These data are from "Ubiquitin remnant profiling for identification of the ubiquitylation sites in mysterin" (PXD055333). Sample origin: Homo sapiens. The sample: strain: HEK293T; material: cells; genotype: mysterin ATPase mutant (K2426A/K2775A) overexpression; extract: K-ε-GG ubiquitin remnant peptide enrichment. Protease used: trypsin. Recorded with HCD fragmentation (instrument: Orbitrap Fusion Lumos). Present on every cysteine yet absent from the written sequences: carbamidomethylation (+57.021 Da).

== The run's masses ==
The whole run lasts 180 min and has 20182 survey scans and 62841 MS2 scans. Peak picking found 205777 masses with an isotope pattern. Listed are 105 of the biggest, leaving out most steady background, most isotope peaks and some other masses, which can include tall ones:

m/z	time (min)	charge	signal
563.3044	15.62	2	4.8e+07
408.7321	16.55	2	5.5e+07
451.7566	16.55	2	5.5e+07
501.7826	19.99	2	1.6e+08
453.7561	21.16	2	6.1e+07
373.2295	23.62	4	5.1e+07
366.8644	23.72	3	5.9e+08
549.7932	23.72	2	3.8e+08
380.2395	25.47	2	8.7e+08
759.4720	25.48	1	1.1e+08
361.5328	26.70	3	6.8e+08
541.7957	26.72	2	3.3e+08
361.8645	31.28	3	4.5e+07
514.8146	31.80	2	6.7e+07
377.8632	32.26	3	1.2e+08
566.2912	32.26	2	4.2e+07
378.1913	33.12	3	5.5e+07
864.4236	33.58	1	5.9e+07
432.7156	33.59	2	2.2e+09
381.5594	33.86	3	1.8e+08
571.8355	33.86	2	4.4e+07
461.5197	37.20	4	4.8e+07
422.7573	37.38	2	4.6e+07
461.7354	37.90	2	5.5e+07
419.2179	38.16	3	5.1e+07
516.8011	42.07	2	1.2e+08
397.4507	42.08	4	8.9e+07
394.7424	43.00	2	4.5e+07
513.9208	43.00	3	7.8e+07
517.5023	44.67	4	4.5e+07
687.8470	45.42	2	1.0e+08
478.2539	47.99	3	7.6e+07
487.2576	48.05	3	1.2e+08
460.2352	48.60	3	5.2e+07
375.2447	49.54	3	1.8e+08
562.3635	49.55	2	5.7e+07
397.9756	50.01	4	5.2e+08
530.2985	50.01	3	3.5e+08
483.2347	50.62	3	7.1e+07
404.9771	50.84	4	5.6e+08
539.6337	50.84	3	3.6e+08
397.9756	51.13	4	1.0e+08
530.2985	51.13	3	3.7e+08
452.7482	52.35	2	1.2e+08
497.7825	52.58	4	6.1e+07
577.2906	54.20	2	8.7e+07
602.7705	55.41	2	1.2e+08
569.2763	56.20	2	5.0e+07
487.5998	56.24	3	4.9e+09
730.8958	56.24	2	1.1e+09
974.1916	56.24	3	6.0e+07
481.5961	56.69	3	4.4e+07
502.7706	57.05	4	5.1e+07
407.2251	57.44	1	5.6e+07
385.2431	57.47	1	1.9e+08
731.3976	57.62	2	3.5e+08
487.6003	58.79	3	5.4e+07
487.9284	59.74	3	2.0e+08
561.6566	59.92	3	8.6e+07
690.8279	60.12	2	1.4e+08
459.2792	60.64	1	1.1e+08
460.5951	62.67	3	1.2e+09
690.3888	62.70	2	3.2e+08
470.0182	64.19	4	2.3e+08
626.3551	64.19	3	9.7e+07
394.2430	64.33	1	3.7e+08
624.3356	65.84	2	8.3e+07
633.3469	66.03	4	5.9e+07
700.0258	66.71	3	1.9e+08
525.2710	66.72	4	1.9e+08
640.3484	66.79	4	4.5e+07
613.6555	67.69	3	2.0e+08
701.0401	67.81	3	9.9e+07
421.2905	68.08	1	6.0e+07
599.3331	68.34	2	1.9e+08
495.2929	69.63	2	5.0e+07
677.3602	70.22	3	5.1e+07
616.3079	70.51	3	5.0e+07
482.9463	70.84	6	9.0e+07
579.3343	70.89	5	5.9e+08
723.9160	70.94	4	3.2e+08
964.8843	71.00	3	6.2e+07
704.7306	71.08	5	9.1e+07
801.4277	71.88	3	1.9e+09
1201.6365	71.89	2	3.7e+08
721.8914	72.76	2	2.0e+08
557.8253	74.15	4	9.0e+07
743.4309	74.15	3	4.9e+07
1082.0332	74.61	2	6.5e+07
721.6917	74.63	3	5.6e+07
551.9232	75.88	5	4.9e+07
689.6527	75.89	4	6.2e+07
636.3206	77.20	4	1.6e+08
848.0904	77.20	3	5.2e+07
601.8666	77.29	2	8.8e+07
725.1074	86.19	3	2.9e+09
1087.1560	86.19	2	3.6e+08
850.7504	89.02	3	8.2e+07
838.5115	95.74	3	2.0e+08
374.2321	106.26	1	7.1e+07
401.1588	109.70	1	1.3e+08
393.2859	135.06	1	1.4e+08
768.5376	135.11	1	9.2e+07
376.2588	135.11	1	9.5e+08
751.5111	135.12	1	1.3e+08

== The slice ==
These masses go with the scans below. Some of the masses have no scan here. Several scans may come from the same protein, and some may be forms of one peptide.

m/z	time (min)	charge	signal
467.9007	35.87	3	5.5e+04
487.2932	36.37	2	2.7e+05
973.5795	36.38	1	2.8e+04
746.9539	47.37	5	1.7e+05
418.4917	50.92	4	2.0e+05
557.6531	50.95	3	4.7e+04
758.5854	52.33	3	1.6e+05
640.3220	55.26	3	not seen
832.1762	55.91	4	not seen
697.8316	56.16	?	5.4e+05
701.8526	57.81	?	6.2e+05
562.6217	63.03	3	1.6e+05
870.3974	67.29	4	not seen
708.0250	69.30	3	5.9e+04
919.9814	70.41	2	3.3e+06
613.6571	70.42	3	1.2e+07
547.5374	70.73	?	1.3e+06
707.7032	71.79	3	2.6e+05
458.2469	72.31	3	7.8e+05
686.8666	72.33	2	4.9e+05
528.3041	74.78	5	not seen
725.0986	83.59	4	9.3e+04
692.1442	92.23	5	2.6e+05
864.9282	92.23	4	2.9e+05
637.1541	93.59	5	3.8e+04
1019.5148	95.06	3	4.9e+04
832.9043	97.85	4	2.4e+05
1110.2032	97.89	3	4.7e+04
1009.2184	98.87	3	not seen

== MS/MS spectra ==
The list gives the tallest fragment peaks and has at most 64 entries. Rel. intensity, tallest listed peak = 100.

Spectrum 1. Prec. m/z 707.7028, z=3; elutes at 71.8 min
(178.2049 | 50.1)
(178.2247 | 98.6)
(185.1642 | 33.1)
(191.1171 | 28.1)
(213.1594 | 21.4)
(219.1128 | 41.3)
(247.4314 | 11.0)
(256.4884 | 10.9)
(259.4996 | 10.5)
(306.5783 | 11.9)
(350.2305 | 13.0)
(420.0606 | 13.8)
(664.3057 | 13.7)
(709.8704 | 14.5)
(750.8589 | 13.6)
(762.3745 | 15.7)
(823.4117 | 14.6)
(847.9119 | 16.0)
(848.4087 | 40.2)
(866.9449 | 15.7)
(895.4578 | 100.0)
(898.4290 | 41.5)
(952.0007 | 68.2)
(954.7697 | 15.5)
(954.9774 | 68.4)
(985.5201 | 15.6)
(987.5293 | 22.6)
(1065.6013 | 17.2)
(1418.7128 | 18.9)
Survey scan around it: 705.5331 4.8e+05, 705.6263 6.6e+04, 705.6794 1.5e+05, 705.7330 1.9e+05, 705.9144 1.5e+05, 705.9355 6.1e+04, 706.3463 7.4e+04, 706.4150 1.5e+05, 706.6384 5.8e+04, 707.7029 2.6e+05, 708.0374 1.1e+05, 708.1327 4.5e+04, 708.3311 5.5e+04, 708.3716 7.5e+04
Fragment assignments:
mz,ion
895.46,y15++
952.00,y16++
219.11,b2
191.12,a2
987.53,y17++
1418.71,y11
1065.60,y8
866.94,y14++
709.87,y11++
Putative IDs:
#1 FAIGSQVSEHSIIK[GG]DFTK - tentative
#2 FAIGSQVSEHSIIKDFTK[GG] - tentative
The site of the modification is ambiguous.
From: DNA replication licensing factor MCM5 (MCM5, P33992)

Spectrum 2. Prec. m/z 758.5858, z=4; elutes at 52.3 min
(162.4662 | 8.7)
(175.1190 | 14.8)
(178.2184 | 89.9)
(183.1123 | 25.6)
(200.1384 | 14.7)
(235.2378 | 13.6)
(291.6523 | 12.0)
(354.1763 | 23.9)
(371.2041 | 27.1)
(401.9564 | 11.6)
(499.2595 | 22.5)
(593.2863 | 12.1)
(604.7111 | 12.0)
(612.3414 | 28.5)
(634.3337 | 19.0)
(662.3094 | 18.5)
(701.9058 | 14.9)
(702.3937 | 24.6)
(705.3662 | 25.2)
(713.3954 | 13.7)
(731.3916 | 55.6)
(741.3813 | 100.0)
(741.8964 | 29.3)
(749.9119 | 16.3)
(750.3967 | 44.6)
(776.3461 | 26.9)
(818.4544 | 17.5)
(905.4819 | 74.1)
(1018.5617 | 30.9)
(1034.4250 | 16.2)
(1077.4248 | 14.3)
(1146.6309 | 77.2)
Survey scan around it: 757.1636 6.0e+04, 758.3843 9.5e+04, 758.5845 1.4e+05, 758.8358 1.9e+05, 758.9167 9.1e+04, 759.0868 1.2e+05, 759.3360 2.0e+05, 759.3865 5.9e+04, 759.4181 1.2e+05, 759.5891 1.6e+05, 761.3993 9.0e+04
Fragment assignments: none made
Putative IDs: no confident match

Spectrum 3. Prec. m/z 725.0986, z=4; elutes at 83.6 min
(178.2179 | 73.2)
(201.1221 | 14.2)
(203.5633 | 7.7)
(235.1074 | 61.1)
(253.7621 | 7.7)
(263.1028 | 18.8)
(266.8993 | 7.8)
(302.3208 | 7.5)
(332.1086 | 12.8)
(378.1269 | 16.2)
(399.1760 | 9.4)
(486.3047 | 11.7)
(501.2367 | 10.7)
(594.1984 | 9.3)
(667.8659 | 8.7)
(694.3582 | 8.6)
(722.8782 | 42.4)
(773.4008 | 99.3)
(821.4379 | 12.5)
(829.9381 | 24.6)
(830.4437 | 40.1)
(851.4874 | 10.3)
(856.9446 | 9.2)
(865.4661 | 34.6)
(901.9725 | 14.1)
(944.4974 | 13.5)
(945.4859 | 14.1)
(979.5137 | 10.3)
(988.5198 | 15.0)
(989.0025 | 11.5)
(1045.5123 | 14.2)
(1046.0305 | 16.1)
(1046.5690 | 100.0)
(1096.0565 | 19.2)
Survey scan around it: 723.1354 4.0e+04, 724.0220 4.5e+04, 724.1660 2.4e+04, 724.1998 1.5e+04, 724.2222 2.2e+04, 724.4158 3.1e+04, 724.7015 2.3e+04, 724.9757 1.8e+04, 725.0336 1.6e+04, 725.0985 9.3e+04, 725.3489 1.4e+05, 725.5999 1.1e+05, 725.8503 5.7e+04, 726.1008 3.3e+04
Fragment assignments:
mz,ion
773.40,y14++
865.47,y16++
856.94,y16-NH3++
Putative IDs:
#1 KDNGEFSHHDLAPALDTGTTEEDRLK isolated at M+1 - speculative

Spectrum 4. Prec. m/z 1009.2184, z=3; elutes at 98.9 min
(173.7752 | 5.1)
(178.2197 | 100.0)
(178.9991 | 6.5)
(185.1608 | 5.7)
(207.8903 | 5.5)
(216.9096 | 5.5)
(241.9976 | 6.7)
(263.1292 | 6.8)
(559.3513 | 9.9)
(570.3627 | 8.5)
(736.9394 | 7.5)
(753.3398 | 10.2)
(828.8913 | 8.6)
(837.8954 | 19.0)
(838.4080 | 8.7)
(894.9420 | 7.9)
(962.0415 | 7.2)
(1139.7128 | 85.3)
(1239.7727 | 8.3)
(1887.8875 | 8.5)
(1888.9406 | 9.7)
Fragment assignments:
mz,ion
1139.71,y10
837.90,b15++
559.35,y4
828.89,b15-H2O++
570.36,y10++
Putative IDs:
#1 AFSEADMERPLQELGLVPSAVLIVAK[GG]K - tentative
#2 AFSEADMERPLQELGLVPSAVLIVAKK[GG] - speculative
The site of the modification is ambiguous.
From: UBX domain-containing protein 1 (UBXN1, Q04323), if the peptide is right

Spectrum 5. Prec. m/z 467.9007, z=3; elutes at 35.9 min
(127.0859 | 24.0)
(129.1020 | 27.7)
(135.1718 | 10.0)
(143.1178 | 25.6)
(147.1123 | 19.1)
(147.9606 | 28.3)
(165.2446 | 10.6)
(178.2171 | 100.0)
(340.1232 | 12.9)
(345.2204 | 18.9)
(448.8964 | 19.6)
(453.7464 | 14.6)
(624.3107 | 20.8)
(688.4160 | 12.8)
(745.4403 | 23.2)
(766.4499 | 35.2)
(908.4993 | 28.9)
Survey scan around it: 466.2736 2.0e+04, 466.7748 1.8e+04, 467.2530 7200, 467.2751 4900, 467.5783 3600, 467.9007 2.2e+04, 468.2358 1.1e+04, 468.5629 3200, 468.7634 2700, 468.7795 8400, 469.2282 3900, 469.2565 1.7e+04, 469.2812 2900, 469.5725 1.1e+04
Fragment assignments:
mz,ion
908.50,y7
127.09,a2
745.44,y6
624.31,y10++
448.90,y11+++
345.22,y3
688.42,y5
Putative IDs:
#1 GPDSHYGTK[GG]GLR - good
From: BTB/POZ domain-containing protein 2 (BTBD2, Q9BX70)

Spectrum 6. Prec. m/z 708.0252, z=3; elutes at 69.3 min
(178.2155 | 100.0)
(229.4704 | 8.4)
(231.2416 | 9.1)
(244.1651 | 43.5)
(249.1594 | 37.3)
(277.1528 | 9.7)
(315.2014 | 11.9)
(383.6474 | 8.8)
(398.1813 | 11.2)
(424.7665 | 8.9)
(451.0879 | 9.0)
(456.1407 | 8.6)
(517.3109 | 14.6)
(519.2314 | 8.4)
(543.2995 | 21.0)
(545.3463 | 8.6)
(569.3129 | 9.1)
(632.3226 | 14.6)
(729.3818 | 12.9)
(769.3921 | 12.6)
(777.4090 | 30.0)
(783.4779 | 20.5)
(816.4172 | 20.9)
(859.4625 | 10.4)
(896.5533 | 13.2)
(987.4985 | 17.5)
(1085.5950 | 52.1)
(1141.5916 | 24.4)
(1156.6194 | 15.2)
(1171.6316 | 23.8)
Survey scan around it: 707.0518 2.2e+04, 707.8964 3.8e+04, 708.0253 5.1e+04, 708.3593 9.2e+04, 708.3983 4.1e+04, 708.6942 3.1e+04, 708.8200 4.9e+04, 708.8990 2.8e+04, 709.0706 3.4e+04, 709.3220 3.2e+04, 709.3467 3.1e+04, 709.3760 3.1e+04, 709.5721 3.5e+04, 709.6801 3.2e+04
Fragment assignments:
mz,ion
1085.60,y9
249.16,a2
777.41,y13++
543.30,y9++
1156.62,y10
398.18,PWN internal
277.15,b2
Putative IDs:
#1 YIYEPWNAPESIQK[GG]AAK - tentative
#2 YIYEPWNAPESIQKAAK[GG] - tentative
The site of the modification is ambiguous.
From: Cryptochrome-2 (CRY2, Q49AN0)
Another precursor seems to contribute: AYFHLLNQIAPK, 2+, precursor 707.90. Ions: y2 244.17, y3 315.20, b4 519.23, y8 896.55, b8 987.50

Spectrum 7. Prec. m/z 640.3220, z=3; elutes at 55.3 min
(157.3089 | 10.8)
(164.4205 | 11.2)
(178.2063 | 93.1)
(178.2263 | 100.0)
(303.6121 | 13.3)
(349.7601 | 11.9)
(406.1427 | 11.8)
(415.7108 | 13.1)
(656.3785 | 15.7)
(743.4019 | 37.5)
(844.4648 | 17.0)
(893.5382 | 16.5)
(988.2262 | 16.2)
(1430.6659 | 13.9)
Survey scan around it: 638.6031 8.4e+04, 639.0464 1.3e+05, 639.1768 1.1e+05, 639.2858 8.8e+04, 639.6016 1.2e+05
Fragment assignments:
mz,ion
743.40,y8
844.46,y9
656.38,y7
Putative IDs:
#1 LNEAK[GG]EEFTSGGPLGQK - tentative
From: Platelet-activating factor acetylhydrolase IB subunit beta (PAFAH1B1, P43034), if the peptide is right

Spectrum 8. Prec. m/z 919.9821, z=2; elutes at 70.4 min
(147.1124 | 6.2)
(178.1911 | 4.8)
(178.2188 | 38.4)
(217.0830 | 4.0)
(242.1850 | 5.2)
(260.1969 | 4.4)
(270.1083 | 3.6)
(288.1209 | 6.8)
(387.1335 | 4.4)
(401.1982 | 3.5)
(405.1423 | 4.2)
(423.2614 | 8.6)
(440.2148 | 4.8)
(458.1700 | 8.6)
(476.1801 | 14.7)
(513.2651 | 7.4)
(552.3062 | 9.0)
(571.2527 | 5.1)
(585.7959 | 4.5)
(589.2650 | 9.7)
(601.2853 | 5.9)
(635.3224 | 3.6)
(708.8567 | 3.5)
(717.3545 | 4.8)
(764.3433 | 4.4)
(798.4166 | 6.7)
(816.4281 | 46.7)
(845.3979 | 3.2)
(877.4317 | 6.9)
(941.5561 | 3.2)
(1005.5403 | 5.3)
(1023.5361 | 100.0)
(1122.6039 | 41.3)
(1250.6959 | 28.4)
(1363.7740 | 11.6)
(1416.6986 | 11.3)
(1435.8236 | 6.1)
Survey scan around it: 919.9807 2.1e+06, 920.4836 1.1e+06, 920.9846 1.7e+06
Fragment assignments:
mz,ion
1023.54,y9
816.43,b8
1122.60,y10
1250.70,y11
476.18,b5
1363.77,y12
1416.70,b14
589.27,b6
552.31,y4
423.26,y3
458.17,b5-H2O
288.12,SEA internal
798.42,b8-H2O
147.11,y1
601.29,PSSTVE internal
242.19,y2-H2O
571.25,b6-H2O
717.35,b7
585.80,b12-H2O++
387.13,b4-H2O
260.20,y2
405.14,b4
217.08,SE internal
635.32,b13-H2O++
270.11,SEA-H2O internal
708.86,b14++
Putative IDs:
#1 GMSEALKVPSSTVEYLK - firm
From: Mth938 domain-containing protein (AAMDC, Q9H7C9)

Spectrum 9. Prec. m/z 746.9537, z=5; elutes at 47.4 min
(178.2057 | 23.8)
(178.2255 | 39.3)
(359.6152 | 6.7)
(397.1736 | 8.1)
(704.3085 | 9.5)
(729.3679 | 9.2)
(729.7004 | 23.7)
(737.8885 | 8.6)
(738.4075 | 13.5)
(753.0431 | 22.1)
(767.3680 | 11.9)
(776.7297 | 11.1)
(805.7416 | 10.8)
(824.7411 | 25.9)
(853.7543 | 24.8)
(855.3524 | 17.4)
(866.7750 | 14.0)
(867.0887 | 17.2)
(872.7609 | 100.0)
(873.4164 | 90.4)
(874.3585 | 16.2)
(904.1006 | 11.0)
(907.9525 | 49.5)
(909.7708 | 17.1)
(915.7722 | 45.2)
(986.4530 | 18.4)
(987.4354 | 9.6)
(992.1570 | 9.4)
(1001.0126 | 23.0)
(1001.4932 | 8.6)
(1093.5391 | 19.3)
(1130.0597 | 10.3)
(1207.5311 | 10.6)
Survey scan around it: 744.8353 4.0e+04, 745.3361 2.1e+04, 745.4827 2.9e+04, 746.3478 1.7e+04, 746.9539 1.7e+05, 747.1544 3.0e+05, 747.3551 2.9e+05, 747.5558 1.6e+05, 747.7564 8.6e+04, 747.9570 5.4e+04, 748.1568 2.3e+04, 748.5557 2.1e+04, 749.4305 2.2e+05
Fragment assignments:
mz,ion
872.76,y24+++
907.95,y14++
915.77,y25+++
824.74,y22+++
853.75,y23+++
729.70,y18+++ M+1
753.04,y19+++
1093.54,y18++
986.45,b10
855.35,b9-H2O
767.37,y11++
776.73,y20+++
805.74,y21+++
1207.53,b26++
729.37,y18+++
397.17,b4-H2O
Putative IDs:
#1 EPTSSEQGGLEGSGSAAGEGKPALSEEERQEQTK[GG]R - good
From: UBX domain-containing protein 1 (UBXN1, Q04323)

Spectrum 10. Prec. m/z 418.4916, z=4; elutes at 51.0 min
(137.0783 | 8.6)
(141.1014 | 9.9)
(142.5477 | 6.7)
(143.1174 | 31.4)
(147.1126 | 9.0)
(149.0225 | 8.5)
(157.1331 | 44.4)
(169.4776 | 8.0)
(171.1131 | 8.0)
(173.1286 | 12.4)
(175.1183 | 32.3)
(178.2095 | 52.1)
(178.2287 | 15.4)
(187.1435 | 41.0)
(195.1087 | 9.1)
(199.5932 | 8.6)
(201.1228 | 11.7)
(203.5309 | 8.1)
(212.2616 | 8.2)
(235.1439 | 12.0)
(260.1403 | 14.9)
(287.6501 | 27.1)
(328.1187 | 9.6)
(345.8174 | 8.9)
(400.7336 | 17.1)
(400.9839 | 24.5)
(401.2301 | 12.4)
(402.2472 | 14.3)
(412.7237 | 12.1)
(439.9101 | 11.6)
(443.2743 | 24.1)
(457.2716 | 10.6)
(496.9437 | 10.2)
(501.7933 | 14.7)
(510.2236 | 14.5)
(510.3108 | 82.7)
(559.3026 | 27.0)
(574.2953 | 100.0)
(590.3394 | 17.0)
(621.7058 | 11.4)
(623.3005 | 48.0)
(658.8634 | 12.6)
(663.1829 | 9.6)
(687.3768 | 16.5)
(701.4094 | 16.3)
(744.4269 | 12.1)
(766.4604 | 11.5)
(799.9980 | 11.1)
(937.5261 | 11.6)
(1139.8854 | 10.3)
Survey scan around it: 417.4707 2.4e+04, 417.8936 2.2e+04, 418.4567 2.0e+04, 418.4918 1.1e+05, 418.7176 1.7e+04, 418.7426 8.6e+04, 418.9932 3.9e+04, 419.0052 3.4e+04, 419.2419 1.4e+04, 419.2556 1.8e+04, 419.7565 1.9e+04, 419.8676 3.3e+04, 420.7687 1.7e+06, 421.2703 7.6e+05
Fragment assignments:
mz,ion
574.30,y5
157.13,a2
175.12,y1
287.65,y5++
400.98,y13++++ M+1
400.73,y13++++
590.34,y9++
687.38,y6
658.86,y10++
412.72,y7++
937.53,y8
Putative IDs:
#1 ALGLHK[GG]LHLPNTSR - firm
From: Limb region 1 protein homolog (LMBR1, Q8WVP7)

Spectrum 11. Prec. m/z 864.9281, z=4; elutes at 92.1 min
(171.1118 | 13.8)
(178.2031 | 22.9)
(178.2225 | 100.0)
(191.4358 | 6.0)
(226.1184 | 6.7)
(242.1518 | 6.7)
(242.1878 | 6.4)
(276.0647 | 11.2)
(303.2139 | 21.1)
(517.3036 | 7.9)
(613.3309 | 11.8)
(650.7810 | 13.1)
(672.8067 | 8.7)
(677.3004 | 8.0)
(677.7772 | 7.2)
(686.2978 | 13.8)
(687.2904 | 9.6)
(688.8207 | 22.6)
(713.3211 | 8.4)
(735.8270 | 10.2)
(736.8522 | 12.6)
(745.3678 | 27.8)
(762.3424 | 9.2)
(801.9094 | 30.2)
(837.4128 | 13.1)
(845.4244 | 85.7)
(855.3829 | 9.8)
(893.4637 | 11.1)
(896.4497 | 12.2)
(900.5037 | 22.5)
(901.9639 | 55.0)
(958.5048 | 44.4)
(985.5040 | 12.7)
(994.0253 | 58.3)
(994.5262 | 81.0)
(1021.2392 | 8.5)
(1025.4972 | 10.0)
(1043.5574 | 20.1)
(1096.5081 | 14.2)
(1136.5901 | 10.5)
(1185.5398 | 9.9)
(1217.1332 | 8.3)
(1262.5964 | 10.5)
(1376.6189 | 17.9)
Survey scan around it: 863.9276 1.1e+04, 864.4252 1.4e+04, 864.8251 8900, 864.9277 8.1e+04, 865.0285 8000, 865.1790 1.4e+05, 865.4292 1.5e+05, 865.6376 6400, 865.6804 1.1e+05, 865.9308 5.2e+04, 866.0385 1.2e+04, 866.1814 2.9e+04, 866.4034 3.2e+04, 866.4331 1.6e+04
Fragment assignments:
mz,ion
845.42,y14++
994.53,y17++ M+1
994.03,y17++
901.96,y15++
958.50,y16++
801.91,y13++
745.37,y12++
688.82,y11++
900.50,y7
303.21,y2
1043.56,y18++
1376.62,y11
686.30,b13++
171.11,b2
650.78,b12++
985.50,y17-NH3++
736.85,y12-NH3++
896.45,b9
613.33,b6
276.06,CD internal
893.46,y15-NH3++
1262.60,y10
1136.59,y20++
735.83,b14++
1025.50,b10
1185.54,b11
762.34,b15-H2O++
677.30,b13-H2O++
517.30,y4
677.78,b13-NH3++
242.15,b3
Putative IDs:
#1 GLADKQGPEECDAVALLSLINSCDHFVVDRK - firm
From: Uncharacterized protein CXorf38 (CXorf38, Q8TB03)

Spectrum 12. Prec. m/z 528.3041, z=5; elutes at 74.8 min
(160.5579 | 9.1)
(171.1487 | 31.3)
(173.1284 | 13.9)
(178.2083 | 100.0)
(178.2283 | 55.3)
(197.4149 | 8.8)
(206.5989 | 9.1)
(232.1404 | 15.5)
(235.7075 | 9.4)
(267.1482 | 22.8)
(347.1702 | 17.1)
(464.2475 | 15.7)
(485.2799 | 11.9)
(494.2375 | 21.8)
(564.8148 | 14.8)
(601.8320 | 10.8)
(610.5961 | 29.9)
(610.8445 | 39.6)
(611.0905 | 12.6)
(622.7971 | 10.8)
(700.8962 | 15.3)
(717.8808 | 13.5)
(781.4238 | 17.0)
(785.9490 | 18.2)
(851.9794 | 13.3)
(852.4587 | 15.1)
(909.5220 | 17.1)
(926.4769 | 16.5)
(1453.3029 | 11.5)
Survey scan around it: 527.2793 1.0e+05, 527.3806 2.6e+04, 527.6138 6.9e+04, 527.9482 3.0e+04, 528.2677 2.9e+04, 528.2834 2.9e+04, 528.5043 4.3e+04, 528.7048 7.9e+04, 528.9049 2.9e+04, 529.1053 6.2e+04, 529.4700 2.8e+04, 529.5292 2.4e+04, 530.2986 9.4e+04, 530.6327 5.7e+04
Fragment assignments:
mz,ion
610.84,b12-NH3++
171.15,a2
785.95,y14++
909.52,y8
781.42,y7
464.25,y4
700.90,b13++
Putative IDs:
#1 VVPGNRVTIMGIYSIKKFGLTTSR - tentative
From: DNA replication licensing factor MCM5 (MCM5, P33992), if the peptide is right

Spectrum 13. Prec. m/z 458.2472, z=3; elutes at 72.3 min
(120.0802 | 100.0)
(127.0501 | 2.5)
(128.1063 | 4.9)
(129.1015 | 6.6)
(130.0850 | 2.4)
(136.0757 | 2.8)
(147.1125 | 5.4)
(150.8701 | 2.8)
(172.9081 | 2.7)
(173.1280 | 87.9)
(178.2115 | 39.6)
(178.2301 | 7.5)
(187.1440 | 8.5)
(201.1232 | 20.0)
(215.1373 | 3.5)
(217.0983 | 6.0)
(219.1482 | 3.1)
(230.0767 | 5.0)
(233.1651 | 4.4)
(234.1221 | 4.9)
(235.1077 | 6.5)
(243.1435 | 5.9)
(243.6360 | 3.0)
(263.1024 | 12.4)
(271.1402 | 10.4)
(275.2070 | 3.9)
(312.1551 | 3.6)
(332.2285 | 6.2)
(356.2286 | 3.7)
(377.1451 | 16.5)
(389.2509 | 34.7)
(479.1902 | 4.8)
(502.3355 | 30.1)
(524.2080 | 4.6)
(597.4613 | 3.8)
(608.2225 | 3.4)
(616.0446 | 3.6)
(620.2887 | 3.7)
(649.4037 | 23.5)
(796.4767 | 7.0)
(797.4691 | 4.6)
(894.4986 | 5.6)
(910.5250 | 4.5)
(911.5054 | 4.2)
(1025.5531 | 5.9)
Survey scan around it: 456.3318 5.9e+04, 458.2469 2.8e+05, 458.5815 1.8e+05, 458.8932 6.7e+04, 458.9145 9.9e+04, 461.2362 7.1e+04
Fragment assignments:
mz,ion
120.08,imm F
173.13,a2
389.25,y2
502.34,y3
649.40,y4
201.12,b2
377.15,FDN internal
263.10,FD internal
796.48,y5
129.10,y1-H2O
235.11,FD-CO internal
1025.55,y7
147.11,y1
230.08,DN internal
910.53,y6
356.23,IK[GG] internal
130.09,y1-NH3
Putative IDs:
#1 TVFDNFFIK[GG]K - firm
From: DNA-dependent metalloprotease SPRTN (SPRTN, Q9H040)

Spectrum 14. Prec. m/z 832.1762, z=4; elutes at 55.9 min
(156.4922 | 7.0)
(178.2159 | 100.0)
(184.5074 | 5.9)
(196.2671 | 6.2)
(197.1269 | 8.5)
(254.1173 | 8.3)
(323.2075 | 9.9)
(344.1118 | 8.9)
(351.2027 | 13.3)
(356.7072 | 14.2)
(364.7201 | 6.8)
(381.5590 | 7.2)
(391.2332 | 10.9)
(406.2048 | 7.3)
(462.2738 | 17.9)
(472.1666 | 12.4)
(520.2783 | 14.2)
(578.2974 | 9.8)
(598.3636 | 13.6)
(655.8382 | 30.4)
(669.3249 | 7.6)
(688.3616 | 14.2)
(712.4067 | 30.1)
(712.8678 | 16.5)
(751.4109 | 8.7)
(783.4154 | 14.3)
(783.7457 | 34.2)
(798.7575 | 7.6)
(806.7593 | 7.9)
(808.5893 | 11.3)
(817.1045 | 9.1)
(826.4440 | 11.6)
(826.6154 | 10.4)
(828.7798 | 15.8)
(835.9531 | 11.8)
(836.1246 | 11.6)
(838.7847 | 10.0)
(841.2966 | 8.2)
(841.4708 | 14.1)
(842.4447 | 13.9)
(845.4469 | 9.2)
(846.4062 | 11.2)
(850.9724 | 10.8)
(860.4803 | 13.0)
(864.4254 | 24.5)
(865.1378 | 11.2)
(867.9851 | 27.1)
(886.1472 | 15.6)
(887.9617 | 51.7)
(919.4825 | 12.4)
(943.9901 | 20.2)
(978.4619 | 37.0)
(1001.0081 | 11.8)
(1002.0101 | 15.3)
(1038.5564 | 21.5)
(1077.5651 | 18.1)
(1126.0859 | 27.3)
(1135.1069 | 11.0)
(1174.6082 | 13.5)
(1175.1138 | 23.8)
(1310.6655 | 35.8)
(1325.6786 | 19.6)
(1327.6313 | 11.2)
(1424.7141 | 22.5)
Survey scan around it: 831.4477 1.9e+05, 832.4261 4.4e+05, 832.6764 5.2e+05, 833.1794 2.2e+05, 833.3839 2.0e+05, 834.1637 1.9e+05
Fragment assignments:
mz,ion
978.46,b9
1310.67,y12
783.75,y23+++ M+1
655.84,y12++
1126.09,y22++
1175.11,y23++ M+1
943.99,y18++
1077.57,y21++
783.42,y23+++
520.28,y9++
598.36,y5
1174.61,y23++
351.20,PGPV internal
391.23,PPPV internal
406.20,b2
Putative IDs:
#1 K[GG]YGGSVGSQPPPVAPEPGPVPSSPSQEPPTKR - good
From: UBX domain-containing protein 1 (UBXN1, Q04323)

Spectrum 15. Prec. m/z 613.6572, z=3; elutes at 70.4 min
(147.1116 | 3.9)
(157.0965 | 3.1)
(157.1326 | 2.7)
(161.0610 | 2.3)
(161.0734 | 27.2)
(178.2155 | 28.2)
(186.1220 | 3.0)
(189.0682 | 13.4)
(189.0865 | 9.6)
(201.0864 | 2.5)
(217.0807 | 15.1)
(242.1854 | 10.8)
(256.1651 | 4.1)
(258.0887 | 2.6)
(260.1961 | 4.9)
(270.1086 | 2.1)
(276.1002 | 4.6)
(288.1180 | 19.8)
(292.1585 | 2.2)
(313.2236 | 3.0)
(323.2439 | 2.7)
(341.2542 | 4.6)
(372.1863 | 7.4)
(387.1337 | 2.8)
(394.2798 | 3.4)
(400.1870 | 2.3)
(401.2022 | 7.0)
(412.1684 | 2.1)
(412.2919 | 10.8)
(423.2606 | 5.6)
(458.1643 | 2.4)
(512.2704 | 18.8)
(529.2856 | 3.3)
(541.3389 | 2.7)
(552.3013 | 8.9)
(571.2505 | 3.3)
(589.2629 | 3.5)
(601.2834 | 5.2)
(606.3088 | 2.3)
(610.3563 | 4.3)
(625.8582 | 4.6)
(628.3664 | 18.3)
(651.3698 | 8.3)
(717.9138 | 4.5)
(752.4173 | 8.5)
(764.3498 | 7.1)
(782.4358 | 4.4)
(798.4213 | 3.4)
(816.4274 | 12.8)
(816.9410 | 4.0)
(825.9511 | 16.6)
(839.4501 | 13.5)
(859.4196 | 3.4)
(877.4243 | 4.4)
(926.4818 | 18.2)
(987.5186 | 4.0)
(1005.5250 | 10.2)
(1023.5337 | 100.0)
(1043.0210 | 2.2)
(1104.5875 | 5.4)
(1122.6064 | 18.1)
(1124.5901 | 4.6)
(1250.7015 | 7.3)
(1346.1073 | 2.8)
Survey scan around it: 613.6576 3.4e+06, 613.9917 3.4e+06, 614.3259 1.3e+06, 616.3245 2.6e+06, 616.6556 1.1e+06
Same neutral mass as scan 8, at another charge and at about the same time. Recurring here: scan 8's b8, y1, y2, y3, y4, y9, y10 and y11.
Fragment assignments:
mz,ion
1023.53,y9
161.07,a2
288.12,SEA internal
512.27,y9++
926.48,y8
1122.61,y10
825.95,y15++
217.08,SE internal
839.45,y7
189.07,b2
816.43,b8
412.29,ALKV internal
242.19,y2-H2O
1005.53,y9-H2O
189.09,ST internal
552.30,y4
752.42,y6
651.37,y5
1250.70,y11
401.20,SEAL internal
423.26,y3
1104.59,y10-H2O
601.28,PSSTVE internal
260.20,y2
341.25,LKV internal
276.10,b3
625.86,y11++
717.91,y13++
782.44,y14++
816.94,y15-H2O++
147.11,y1
589.26,b6
798.42,b8-H2O
571.25,b6-H2O
313.22,ALK internal
387.13,b4-H2O
258.09,b3-H2O
201.09,EA internal
458.16,b5-H2O
270.11,SEA-H2O internal
Putative IDs:
#1 GMSEALKVPSSTVEYLK - firm
From: Mth938 domain-containing protein (AAMDC, Q9H7C9)

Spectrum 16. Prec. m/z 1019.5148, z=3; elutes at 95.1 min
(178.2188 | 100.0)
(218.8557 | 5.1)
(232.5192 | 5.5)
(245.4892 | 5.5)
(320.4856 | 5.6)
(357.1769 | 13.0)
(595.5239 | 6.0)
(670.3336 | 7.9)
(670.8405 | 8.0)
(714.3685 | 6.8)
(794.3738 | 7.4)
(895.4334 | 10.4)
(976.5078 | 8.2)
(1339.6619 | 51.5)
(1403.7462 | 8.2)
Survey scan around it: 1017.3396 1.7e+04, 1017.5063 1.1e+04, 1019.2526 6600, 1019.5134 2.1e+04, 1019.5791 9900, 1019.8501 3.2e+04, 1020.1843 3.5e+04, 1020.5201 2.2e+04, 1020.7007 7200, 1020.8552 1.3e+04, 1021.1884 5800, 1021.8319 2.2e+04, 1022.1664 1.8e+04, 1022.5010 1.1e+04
Fragment assignments:
mz,ion
1339.66,y11
357.18,b4
895.43,y7
670.84,y11++ M+1
670.33,y11++
794.37,y6
Putative IDs:
#1 [Acetyl]-SGGLAPSK[GG]STVYVSNLPFSLTNNDLYR - tentative
From: Zinc finger CCHC-type and RNA-binding motif-containing protein 1 (ZCRB1, Q8TBF4), if the peptide is right

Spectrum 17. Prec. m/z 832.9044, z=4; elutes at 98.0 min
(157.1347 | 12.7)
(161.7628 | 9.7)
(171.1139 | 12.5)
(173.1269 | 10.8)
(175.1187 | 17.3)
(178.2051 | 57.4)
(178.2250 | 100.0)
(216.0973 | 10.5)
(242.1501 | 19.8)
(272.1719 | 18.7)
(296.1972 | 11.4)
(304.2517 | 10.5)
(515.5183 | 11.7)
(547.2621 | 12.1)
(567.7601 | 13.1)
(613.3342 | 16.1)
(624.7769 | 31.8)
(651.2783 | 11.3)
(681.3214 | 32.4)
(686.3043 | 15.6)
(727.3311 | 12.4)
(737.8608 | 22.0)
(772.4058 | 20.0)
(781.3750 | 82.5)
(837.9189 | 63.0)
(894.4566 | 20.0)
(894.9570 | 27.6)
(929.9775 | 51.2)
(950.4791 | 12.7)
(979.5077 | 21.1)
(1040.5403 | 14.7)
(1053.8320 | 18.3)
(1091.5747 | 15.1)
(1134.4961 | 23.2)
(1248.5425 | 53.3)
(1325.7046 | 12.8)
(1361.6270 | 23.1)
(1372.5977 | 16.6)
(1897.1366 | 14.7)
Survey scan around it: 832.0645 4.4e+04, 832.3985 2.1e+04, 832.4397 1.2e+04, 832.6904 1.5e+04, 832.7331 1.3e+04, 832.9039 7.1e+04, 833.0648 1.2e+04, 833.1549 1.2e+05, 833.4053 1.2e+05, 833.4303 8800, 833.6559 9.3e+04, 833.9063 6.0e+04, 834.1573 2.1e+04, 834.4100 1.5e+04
Relative to scan 11, the neutral mass is about 128.09 Da lighter. Shared peaks include that scan's b2, b3, b6 and b13++. Shifted by that mass, divided by the ion's charge: that scan's y2 to 175.12 (y1 here), y7 to 772.41 (y6 here), y10 to 1134.50 (y9 here), y11 to 1248.54 (y10 here), y11++ to 624.78 (y10++ here).
Fragment assignments:
mz,ion
781.38,y13++
837.92,y14++
1248.54,y10
929.98,y16++
681.32,y11++
624.78,y10++
894.96,y15++ M+1
1134.50,y9
1361.63,y11
737.86,y12++
979.51,y17++
894.46,y15++
772.41,y6
242.15,b3
175.12,y1
613.33,b6
686.30,b13++
567.76,y9++
171.11,b2
727.33,b14-NH3++
Putative IDs:
#1 GLADKQGPEECDAVALLSLINSCDHFVVDR - good
From: Uncharacterized protein CXorf38 (CXorf38, Q8TB03)

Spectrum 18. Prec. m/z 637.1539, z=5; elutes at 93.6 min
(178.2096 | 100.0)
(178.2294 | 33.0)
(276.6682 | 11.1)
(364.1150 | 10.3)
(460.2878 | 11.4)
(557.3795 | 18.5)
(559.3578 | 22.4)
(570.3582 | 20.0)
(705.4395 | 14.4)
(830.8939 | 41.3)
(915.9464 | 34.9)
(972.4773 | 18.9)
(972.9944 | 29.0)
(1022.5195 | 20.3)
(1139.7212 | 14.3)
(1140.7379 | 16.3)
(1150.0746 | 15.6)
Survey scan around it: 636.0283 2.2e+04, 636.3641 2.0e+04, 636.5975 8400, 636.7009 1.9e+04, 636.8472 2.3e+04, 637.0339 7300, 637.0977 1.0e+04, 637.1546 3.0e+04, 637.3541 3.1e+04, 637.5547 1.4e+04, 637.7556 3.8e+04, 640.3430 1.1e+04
Fragment assignments:
mz,ion
830.89,b14++
915.95,b16++
559.36,y4
570.36,y10++
972.48,b17++
1139.72,y10
460.29,y3
Putative IDs:
#1 RAFSEADMERPLQELGLVPSAVLIVAK[GG]K - tentative
From: UBX domain-containing protein 1 (UBXN1, Q04323), if the peptide is right

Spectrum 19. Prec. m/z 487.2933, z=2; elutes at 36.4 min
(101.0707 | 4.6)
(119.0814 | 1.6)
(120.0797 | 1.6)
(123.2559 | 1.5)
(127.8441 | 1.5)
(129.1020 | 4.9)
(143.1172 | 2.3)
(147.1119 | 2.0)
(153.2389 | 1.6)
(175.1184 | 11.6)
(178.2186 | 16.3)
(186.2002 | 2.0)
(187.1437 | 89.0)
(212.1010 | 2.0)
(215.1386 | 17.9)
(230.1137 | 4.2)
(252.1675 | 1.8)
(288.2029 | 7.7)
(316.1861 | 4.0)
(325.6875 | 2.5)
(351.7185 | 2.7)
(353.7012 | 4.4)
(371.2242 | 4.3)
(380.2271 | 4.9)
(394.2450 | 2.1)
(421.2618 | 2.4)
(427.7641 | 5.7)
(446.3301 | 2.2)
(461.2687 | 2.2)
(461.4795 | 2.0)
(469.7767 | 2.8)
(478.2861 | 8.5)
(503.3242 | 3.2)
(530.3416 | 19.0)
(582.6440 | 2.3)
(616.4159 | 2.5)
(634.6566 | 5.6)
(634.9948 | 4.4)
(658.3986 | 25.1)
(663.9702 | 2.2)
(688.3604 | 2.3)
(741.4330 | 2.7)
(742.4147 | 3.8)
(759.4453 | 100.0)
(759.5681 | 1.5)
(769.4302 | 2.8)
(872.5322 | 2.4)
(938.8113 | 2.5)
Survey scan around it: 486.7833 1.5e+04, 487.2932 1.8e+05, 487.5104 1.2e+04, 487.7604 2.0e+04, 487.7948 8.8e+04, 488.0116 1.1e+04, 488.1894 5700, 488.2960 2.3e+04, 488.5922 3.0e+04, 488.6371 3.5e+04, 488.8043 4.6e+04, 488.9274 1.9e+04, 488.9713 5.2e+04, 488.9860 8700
Fragment assignments:
mz,ion
759.45,y5
187.14,a2
658.40,y4
530.34,y3
215.14,b2
175.12,y1
478.29,precursor-H2O++
288.20,y2
427.76,y6-H2O++
380.23,y5++
101.07,imm Q
371.22,y5-H2O++
230.11,TQ internal
316.19,b3
742.41,y5-NH3
741.43,y5-H2O
872.53,y6
212.10,TQ-H2O internal
Putative IDs:
#1 TLTQK[GG]LR - firm
From: MKI67 FHA domain-interacting nucleolar phosphoprotein (NIFK, Q9BYG3)

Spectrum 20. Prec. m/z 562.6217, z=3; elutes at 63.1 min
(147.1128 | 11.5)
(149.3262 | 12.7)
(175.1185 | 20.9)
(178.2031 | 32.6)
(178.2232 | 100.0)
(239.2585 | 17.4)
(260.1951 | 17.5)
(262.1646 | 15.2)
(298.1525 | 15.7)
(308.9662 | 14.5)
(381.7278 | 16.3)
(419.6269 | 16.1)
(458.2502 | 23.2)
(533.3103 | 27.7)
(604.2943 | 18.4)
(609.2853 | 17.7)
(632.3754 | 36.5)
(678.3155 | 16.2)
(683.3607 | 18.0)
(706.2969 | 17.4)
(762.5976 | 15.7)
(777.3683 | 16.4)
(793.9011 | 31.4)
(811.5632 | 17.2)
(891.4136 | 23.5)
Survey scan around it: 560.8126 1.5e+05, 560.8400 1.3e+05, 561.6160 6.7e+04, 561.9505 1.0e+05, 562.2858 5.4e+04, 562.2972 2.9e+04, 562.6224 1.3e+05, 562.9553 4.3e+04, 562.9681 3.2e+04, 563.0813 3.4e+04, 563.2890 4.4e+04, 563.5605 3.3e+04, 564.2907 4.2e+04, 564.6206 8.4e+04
Fragment assignments: none made
Putative IDs: unknown

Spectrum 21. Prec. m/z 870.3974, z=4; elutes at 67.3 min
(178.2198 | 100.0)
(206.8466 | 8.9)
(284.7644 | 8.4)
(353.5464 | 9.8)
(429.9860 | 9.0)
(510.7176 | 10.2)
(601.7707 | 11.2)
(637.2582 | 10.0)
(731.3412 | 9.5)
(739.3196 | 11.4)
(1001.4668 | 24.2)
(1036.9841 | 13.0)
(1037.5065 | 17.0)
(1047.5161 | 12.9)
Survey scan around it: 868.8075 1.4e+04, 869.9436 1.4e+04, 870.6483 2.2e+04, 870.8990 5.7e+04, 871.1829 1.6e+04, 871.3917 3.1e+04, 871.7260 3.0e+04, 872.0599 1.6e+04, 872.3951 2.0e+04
Fragment assignments:
mz,ion
1001.47,y18++
1036.98,y19++
1047.52,y9-NH3
739.32,b12++
601.77,b10-H2O++
510.72,b8++
731.34,b6
Putative IDs:
#1 EHEHVVECISWAPESSYSSISEATGSETK[GG]K - tentative
#2 EHEHVVECISWAPESSYSSISEATGSETKK[GG] - speculative
The site of the modification is ambiguous.
From: Platelet-activating factor acetylhydrolase IB subunit beta (PAFAH1B1, P43034), if the peptide is right

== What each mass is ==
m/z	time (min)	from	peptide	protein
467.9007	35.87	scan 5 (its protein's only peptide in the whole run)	GPDSHYGTK[GG]GLR	BTBD2 (rests on one peptide)
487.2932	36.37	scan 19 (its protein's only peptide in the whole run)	TLTQK[GG]LR	NIFK (rests on one peptide)
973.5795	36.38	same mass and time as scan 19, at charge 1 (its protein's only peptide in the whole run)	TLTQK[GG]LR	NIFK (rests on one peptide)
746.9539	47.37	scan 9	EPTSSEQGGLEGSGSAAGEGKPALSEEERQEQTK[GG]R	UBXN1
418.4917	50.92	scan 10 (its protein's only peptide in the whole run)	ALGLHK[GG]LHLPNTSR	LMBR1 (rests on one peptide)
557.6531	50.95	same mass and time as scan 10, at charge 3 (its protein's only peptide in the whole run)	ALGLHK[GG]LHLPNTSR	LMBR1 (rests on one peptide)
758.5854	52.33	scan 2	unassigned	-
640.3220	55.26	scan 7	LNEAK[GG]EEFTSGGPLGQK (uncertain)	PAFAH1B1, if the peptide is right
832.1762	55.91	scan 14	K[GG]YGGSVGSQPPPVAPEPGPVPSSPSQEPPTKR	UBXN1
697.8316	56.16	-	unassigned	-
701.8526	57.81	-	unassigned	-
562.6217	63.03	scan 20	unassigned	-
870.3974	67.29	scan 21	EHEHVVECISWAPESSYSSISEATGSETK[GG]K (uncertain)	PAFAH1B1, if the peptide is right
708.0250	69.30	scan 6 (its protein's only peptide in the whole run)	YIYEPWNAPESIQK[GG]AAK (site uncertain)	CRY2 (rests on one peptide)
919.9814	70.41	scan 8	GMSEALKVPSSTVEYLK	AAMDC
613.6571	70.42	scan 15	GMSEALKVPSSTVEYLK	AAMDC
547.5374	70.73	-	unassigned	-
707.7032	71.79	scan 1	FAIGSQVSEHSIIK[GG]DFTK (site uncertain)	MCM5
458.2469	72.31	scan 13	TVFDNFFIK[GG]K	SPRTN
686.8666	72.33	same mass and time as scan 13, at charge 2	TVFDNFFIK[GG]K	SPRTN
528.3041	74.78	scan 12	VVPGNRVTIMGIYSIKKFGLTTSR (uncertain)	MCM5, if the peptide is right
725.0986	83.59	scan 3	KDNGEFSHHDLAPALDTGTTEEDRLK isolated at M+1 (only a guess)	-
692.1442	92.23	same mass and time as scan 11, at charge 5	GLADKQGPEECDAVALLSLINSCDHFVVDRK	CXorf38
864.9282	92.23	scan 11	GLADKQGPEECDAVALLSLINSCDHFVVDRK	CXorf38
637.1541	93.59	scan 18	RAFSEADMERPLQELGLVPSAVLIVAK[GG]K (uncertain)	UBXN1, if the peptide is right
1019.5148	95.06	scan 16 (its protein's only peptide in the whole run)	[Acetyl]-SGGLAPSK[GG]STVYVSNLPFSLTNNDLYR (uncertain)	ZCRB1, if the peptide is right (rests on one peptide)
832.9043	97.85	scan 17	GLADKQGPEECDAVALLSLINSCDHFVVDR	CXorf38
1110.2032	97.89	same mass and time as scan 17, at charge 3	GLADKQGPEECDAVALLSLINSCDHFVVDR	CXorf38
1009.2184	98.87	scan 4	AFSEADMERPLQELGLVPSAVLIVAK[GG]K (uncertain)	UBXN1, if the peptide is right

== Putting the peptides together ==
- Scans 9 and 14: 2 peptides of UBX domain-containing protein 1 (UBXN1, Q04323). These scans cover residues 63-97 and 178-209 of its 297 residues. Scans 4 and 18 may belong here too.
- Scans 11 and 17: 2 peptides of Uncharacterized protein CXorf38 (CXorf38, Q8TB03). These scans cover residues 123-153 of its 319 residues.